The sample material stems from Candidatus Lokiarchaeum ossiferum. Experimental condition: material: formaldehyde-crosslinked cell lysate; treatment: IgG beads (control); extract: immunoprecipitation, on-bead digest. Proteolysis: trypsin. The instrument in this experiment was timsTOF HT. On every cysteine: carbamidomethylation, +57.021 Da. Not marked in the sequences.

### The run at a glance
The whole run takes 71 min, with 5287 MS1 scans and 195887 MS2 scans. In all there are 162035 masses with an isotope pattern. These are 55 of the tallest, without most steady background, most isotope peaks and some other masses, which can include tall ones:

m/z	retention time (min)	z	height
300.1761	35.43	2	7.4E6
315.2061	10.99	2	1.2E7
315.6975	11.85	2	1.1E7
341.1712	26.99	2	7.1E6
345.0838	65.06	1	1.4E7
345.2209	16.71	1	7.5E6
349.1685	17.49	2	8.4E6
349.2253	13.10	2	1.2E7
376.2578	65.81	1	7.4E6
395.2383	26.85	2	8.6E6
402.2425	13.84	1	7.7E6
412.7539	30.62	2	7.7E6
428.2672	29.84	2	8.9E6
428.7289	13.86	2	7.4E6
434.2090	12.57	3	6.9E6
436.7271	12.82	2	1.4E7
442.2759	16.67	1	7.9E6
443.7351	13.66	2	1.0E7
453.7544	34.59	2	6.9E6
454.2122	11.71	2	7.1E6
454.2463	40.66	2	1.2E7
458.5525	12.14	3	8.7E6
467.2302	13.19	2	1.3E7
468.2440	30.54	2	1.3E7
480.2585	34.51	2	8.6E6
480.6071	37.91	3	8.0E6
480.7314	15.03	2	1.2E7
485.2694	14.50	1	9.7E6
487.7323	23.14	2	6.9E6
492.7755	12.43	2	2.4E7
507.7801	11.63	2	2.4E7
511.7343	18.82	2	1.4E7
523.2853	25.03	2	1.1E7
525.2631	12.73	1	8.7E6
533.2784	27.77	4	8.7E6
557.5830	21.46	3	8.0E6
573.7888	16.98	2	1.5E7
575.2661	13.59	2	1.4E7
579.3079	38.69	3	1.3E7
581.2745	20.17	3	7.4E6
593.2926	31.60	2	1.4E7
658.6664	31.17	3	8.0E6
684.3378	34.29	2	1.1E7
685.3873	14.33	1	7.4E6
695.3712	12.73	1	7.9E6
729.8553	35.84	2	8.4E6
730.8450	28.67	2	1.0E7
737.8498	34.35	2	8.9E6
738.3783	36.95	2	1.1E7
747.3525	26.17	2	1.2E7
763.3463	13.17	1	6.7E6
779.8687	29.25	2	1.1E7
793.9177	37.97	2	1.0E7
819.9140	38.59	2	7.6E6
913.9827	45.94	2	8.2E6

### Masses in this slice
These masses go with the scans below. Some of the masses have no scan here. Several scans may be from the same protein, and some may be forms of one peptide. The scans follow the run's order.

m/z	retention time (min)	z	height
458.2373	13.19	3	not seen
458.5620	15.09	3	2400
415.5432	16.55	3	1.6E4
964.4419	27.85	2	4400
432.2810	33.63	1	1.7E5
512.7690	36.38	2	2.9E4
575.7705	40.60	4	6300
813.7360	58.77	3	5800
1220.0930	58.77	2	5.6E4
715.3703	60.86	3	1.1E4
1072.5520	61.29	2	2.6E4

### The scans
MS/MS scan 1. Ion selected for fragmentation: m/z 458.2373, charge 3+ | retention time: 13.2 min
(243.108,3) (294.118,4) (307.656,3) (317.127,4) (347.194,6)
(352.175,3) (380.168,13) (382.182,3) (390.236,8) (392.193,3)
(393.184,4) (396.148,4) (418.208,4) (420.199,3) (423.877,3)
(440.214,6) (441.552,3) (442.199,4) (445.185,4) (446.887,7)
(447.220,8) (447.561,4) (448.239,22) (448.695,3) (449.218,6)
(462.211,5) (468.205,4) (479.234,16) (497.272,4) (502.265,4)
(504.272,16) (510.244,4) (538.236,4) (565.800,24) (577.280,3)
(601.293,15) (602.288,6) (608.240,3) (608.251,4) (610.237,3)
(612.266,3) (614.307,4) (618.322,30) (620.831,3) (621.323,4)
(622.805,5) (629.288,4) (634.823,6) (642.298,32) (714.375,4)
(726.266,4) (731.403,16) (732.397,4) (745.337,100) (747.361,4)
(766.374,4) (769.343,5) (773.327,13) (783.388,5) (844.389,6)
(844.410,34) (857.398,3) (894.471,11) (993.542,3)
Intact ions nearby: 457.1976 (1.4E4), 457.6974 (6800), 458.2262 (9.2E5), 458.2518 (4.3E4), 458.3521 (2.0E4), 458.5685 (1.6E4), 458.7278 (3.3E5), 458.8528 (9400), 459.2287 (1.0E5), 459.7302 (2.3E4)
Possible sequences:
#1 NQHVYLNNDKK - 99%
Peaks accounted for:
- 243.108: b2
- 352.175: a3
- 380.168: b3
- 390.236: y3
- 462.211: b4-NH3
- 479.234: b4
- 497.272: y8^2+
- 504.272: y4
- 565.800: y9^2+
- 601.293: y5-NH3
- 614.307: a5
- 618.322: y5
- 620.831: y10-H2O^2+
- 621.323: y10-NH3^2+
- 642.298: b5
- 714.375: y6-NH3
- 731.403: y6
- 894.471: y7
- 993.542: y8

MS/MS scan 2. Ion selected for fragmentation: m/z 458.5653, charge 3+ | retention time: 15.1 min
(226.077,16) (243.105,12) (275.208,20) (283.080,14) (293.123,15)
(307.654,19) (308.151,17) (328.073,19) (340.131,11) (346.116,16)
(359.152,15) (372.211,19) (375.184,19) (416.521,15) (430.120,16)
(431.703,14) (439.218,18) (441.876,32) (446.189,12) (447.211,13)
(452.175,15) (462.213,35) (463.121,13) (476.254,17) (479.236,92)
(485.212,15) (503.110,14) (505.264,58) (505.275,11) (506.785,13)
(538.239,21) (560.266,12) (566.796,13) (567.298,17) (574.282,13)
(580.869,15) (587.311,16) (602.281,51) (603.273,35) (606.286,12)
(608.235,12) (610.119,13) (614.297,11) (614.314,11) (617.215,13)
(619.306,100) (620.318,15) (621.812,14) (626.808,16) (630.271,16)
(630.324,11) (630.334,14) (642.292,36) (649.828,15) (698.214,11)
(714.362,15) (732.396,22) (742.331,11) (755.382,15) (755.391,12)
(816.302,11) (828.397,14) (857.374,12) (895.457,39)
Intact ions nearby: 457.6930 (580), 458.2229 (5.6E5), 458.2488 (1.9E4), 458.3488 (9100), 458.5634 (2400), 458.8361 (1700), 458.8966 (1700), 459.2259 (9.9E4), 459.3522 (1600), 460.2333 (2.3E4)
Against scan 1, this peptide measures about 0.98 Da heavier. Recurring here: scan 1's b2, b4 and b5. Shifted by that mass: that scan's y4 to 505.264, y5 to 619.306, y6 to 732.396, y7 to 895.457.
Possible sequences:
#1 NQHVYLNN[Deamidated]DKK - 75%
#2 anything else - 25%
Peaks accounted for:
- 243.105: b2
- 275.208: y2
- 439.218: y7-H2O^2+
- 462.213: b4-NH3
- 479.236: b4
- 505.264: y4
- 602.281: y5-NH3
- 614.297: b10^2+
- 619.306: y5
- 621.812: y10-NH3^2+
- 630.324: y10^2+
- 642.292: b5
- 732.396: y6
- 755.382: b6
- 895.457: y7

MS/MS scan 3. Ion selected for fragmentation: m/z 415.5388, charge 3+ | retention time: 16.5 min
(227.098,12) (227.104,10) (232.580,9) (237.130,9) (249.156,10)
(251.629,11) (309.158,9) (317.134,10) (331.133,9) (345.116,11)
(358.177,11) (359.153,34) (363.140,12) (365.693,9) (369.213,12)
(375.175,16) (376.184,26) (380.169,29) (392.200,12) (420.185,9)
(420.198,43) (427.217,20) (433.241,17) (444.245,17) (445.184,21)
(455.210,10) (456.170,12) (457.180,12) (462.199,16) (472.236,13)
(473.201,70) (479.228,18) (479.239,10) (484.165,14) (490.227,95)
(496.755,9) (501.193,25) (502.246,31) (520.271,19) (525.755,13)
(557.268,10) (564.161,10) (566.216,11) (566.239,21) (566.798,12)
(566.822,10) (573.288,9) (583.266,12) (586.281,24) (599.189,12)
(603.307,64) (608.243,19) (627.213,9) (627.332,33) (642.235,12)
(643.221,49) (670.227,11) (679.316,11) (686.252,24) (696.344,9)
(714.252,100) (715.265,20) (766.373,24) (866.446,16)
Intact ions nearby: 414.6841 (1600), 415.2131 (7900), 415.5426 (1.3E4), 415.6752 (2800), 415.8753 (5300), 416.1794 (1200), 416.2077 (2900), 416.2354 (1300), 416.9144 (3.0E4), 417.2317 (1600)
Compared with scan 1, the neutral mass is about 128.10 Da lighter. Shared peaks include scan 1's b3 and b4. Shifted by that mass: scan 1's y4 to 376.184 (y3 here), y5 to 490.227 (y4 here), y6 to 603.307 (y5 here), y7 to 766.373 (y6 here).
Possible sequences:
#1 NQHVYLNNDK - 99%
Peaks accounted for:
- 358.177: y3-H2O
- 359.153: y3-NH3
- 363.140: b3-NH3
- 375.175: y6-NH3^2+
- 376.184: y3
- 380.169: b3
- 473.201: y4-NH3
- 479.239: b4
- 490.227: y4
- 557.268: y9-NH3^2+
- 586.281: y5-NH3
- 603.307: y5
- 766.373: y6

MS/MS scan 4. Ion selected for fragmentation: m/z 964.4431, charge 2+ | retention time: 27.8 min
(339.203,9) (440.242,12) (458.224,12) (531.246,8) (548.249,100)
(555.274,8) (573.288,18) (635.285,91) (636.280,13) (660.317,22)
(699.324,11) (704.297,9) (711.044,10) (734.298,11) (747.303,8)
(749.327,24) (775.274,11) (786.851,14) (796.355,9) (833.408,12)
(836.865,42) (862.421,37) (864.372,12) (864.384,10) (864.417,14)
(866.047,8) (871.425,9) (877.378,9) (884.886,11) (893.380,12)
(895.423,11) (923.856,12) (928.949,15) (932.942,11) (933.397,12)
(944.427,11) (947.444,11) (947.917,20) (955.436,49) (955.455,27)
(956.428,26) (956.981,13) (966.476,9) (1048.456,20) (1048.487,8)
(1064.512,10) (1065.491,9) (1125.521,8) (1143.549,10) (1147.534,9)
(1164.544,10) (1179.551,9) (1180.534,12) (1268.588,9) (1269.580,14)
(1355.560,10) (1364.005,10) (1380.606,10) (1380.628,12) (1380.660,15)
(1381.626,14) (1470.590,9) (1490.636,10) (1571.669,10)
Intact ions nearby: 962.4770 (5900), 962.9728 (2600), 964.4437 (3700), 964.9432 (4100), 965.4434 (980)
Possible sequences:
#1 AAITTDSGM[Oxidation]TTLNSPCSGK - 99%
Peaks accounted for:
- 339.203: b4-H2O
- 440.242: b5-H2O
- 548.249: y5
- 555.274: b6-H2O
- 573.288: b6
- 635.285: y6
- 660.317: b7
- 699.324: b8-H2O
- 749.327: y7
- 836.865: y16^2+
- 862.421: y8
- 864.372: b9
- 884.886: y17-NH3^2+
- 955.436: p-H2O^2+
- 1048.456: b11-H2O
- 1064.512: y10
- 1179.551: b12
- 1380.628: b14
- 1381.626: b14 M+1
- 1571.669: y15

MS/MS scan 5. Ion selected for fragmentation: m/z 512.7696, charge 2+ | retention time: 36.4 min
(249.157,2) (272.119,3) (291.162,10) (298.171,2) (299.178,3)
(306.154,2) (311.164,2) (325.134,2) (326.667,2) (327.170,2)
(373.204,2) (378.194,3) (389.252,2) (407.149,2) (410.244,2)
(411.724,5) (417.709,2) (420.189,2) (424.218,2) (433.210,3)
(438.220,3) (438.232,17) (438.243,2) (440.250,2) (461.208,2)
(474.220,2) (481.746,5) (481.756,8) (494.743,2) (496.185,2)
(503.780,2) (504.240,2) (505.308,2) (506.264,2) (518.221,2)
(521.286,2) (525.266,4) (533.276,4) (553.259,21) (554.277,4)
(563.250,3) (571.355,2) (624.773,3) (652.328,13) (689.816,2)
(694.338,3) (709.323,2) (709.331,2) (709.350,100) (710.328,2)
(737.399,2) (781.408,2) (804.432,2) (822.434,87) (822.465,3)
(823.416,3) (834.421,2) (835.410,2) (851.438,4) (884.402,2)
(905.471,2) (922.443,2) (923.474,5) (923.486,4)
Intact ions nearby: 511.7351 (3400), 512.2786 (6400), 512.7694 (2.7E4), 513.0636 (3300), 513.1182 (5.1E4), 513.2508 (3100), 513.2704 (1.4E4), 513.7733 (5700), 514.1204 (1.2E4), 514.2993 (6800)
Possible sequences:
#1 TTLGVDFGSK - 99%
Peaks accounted for:
- 291.162: y3
- 298.171: b3-H2O
- 326.667: y6^2+
- 373.204: b4
- 411.724: y8^2+
- 438.232: y4
- 553.259: y5
- 652.328: y6
- 709.350: y7
- 804.432: y8-H2O
- 822.434: y8
- 905.471: y9-H2O
- 923.486: y9

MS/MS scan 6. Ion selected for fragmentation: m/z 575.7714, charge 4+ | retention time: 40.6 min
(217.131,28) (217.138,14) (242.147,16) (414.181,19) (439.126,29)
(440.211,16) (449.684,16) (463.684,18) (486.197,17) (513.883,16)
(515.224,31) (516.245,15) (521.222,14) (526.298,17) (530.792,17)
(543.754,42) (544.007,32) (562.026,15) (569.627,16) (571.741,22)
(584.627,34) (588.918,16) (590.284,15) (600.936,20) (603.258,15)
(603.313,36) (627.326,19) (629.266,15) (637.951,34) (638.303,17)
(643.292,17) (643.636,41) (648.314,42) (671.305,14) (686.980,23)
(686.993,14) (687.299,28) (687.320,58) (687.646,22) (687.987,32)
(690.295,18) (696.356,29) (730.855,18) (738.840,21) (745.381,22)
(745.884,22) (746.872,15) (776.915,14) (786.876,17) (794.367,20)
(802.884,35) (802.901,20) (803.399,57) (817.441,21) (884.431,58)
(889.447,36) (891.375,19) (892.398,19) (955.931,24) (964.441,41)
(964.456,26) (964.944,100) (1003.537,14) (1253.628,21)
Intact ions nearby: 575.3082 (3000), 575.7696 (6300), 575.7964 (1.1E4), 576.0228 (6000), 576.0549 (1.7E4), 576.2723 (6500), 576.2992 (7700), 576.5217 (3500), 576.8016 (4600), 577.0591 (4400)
Possible sequences:
#1 GALMCYDVHNHLSFEHLEK - 99%
Peaks accounted for:
- 242.147: b3
- 414.181: internal FEH
- 439.126: internal CYD
- 515.224: b9-H2O^2+
- 526.298: y4
- 543.754: y17^4+
- 544.007: y17^4+ M+1
- 627.326: y10^2+
- 637.951: b16^3+
- 638.303: y5-NH3
- 643.292: y15^3+
- 686.980: y16^3+
- 745.381: y12^2+
- 745.884: y12^2+ M+1
- 794.367: y13-NH3^2+
- 802.901: y13^2+
- 884.431: y14^2+
- 889.447: y7
- 955.931: y15-NH3^2+
- 964.441: y15^2+
- 1253.628: y10

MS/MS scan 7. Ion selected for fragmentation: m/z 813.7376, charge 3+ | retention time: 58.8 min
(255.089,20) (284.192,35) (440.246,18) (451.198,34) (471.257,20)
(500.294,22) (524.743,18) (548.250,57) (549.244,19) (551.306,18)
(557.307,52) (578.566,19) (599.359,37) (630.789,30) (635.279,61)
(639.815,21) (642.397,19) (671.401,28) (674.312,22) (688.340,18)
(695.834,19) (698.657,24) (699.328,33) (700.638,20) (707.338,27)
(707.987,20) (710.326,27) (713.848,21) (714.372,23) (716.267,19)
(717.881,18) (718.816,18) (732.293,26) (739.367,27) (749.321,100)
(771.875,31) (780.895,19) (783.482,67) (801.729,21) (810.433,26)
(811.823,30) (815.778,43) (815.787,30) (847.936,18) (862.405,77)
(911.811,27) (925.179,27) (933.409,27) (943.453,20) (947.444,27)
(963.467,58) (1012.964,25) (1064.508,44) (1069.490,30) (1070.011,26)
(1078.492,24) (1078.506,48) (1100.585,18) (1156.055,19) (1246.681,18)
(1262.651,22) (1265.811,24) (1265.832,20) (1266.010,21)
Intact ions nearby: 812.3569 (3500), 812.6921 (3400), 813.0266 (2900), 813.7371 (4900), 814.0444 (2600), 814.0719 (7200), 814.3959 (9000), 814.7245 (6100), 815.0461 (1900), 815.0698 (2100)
Compared with scan 4, the neutral mass is about 511.32 Da heavier. Shared peaks include that scan's y5, y6, y7, y8 and y10.
Possible sequences:
#1 IGIPFAAITTDSGMTTLNSPCSGK - 90%
Peaks accounted for:
- 284.192: b3
- 451.198: y4
- 548.250: y5
- 599.359: b6
- 635.279: y6
- 718.816: y14-H2O^2+
- 732.293: y7-NH3
- 749.321: y7
- 783.482: b8
- 862.405: y8
- 947.444: y19-H2O^2+
- 963.467: y9
- 1064.508: y10
- 1069.490: y21-H2O^2+
- 1070.011: y21-NH3^2+
- 1078.506: y21^2+
- 1100.585: b11

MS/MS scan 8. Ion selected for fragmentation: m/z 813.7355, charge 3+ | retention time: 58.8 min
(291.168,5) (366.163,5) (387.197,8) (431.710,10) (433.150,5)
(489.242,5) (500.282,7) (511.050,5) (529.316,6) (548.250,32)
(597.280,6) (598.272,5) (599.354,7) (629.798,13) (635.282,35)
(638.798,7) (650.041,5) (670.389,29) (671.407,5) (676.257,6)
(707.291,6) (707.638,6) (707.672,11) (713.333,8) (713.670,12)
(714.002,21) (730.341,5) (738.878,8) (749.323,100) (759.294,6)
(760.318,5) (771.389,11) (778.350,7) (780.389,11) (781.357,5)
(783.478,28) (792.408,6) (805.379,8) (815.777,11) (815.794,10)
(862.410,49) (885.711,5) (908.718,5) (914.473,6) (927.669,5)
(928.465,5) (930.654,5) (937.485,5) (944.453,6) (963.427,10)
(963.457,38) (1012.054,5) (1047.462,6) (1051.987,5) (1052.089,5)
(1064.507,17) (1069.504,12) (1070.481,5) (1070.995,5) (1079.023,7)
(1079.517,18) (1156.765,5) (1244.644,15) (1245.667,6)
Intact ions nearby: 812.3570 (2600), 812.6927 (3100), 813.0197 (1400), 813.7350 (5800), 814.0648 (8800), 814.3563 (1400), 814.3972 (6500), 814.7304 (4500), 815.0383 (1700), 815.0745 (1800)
The same precursor as scan 7 and at about the same time. Recurring here: that scan's b6, b8, y5, y6, y7, y8, y9 and y10.
Possible sequences:
#1 IGIPFAAITTDSGMTTLNSPCSGK - 99%
Peaks accounted for:
- 291.168: y3
- 366.163: y7-H2O^2+
- 431.710: y8^2+
- 548.250: y5
- 598.272: y11^2+
- 599.354: b6
- 635.282: y6
- 670.389: b7
- 749.323: y7
- 778.350: y15^2+
- 783.478: b8
- 862.410: y8
- 963.457: y9
- 1047.462: y10-NH3
- 1064.507: y10
- 1069.504: y21-H2O^2+
- 1244.644: b13

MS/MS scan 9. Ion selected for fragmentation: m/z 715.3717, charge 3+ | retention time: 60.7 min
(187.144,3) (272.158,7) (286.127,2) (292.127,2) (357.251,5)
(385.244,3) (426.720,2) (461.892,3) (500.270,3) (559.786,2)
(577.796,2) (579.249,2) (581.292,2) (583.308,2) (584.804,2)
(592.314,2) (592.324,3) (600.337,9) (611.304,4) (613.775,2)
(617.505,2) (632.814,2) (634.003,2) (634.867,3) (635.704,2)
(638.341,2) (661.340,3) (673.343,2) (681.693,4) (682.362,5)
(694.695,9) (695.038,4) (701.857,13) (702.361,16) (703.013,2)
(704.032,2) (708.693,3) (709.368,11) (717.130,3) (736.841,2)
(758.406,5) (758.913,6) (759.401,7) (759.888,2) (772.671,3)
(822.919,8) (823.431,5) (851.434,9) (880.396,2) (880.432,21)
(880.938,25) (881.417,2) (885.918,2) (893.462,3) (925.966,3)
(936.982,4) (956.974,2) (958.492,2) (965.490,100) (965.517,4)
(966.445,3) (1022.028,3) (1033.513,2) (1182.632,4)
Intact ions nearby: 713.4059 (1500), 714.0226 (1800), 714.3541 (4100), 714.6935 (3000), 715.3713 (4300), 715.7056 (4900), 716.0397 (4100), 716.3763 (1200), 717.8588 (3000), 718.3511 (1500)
Possible sequences:
#1 TLGLDEIGYAFLHNPNELK - 99%
Peaks accounted for:
- 187.144: a2
- 272.158: b3
- 292.127: internal GYA
- 357.251: a4
- 385.244: b4
- 500.270: b5
- 583.308: y5-NH3
- 600.337: y5
- 611.304: b6-H2O
- 673.343: y11^2+
- 701.857: y12^2+
- 702.361: y12^2+ M+1
- 709.368: p-H2O^3+
- 758.406: y13^2+
- 758.913: y13^2+ M+1
- 822.919: y14^2+
- 851.434: y7
- 880.432: y15^2+
- 880.938: y15^2+ M+1
- 936.982: y16^2+
- 956.974: y17-NH3^2+
- 965.490: y17^2+
- 1022.028: y18^2+
- 1033.513: b10
- 1182.632: y10

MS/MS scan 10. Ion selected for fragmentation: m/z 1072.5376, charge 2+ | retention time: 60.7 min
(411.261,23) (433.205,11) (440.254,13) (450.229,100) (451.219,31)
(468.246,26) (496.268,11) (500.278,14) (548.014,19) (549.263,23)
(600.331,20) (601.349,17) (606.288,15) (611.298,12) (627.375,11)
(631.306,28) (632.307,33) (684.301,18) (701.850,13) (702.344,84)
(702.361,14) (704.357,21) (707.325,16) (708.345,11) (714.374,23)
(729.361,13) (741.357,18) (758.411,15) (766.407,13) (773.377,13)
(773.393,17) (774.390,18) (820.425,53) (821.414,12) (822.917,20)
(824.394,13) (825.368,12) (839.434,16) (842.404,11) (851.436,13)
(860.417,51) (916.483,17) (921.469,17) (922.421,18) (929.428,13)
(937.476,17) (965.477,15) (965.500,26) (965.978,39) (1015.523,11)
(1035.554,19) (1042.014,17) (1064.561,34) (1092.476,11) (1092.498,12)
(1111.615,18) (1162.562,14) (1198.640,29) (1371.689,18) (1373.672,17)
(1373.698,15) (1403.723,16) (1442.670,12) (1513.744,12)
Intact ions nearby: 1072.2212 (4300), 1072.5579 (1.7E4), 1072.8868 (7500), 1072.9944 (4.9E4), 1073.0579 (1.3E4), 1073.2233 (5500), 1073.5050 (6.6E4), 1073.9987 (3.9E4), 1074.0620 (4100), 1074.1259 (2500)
Same neutral mass as scan 9, at another charge and at about the same time. The peaks in common include scan 9's b5, y5, y7, y12^2+, y13^2+, y14^2+ and y17^2+.
Possible sequences:
#1 TLGLDEIGYAFLHNPNELK - 90%
Peaks accounted for:
- 500.278: b5
- 600.331: y5
- 611.298: b6-H2O
- 701.850: y12^2+
- 714.374: y6
- 758.411: y13^2+
- 821.414: b15^2+
- 822.917: y14^2+
- 851.436: y7
- 965.500: y17^2+
- 1162.562: b11-H2O

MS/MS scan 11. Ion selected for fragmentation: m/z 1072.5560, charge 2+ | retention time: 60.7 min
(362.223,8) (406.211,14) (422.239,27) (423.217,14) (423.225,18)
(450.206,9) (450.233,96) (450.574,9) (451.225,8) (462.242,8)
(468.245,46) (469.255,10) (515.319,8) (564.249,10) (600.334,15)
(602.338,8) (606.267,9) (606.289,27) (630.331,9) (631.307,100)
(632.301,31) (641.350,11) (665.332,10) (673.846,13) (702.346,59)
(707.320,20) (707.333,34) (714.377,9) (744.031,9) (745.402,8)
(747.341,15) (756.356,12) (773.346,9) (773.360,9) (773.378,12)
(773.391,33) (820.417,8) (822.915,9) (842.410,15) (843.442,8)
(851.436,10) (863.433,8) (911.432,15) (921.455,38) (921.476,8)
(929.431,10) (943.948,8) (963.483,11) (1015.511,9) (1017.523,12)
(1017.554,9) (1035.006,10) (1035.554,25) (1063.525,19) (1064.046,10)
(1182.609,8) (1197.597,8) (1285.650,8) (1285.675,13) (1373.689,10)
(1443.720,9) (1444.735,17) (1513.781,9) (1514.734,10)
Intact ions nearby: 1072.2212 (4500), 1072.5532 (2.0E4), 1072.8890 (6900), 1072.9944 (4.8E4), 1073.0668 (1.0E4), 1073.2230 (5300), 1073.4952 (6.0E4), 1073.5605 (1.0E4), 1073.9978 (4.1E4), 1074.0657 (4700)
The same neutral mass as scan 9, in a different charge state and at about the same time. The peaks in common include that scan's y5, y7 and y14^2+.
Possible sequences:
#1 TLGLDEIGYAFLHNPNELK - 90%
Peaks accounted for:
- 600.334: y5
- 714.377: y6
- 822.915: y14^2+
- 851.436: y7
- 1015.511: b10-H2O
- 1064.046: p-NH3^2+

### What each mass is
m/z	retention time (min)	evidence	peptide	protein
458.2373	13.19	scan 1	NQHVYLNNDKK	GTP-binding protein (A0ABY6HQG9)
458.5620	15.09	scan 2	NQHVYLNN[Deamidated]DKK (uncertain)	GTP-binding protein (A0ABY6HQG9), if the peptide is right
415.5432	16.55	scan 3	NQHVYLNNDK	GTP-binding protein (A0ABY6HQG9)
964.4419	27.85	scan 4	AAITTDSGM[Oxidation]TTLNSPCSGK	GTP-binding protein (A0ABY6HQG9)
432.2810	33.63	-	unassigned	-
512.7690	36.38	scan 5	TTLGVDFGSK	GTP-binding protein (A0ABY6HQG9)
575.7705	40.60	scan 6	GALMCYDVHNHLSFEHLEK	GTP-binding protein (A0ABY6HQG9)
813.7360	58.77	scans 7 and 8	IGIPFAAITTDSGMTTLNSPCSGK	GTP-binding protein (A0ABY6HQG9)
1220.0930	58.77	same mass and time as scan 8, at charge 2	IGIPFAAITTDSGMTTLNSPCSGK	GTP-binding protein (A0ABY6HQG9)
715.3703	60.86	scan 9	TLGLDEIGYAFLHNPNELK	GTP-binding protein (A0ABY6HQG9)
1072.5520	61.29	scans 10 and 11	TLGLDEIGYAFLHNPNELK	GTP-binding protein (A0ABY6HQG9)

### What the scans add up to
- Scans 1, 3, 4, 5, 6, 7, 8, 9, 10 and 11: 7 peptides of GTP-binding protein (NEF87_002033, A0ABY6HQG9). These scans cover residues 20-49, 58-81, 170-179 and 226-244 of its 317 residues. Scan 2 may belong here too.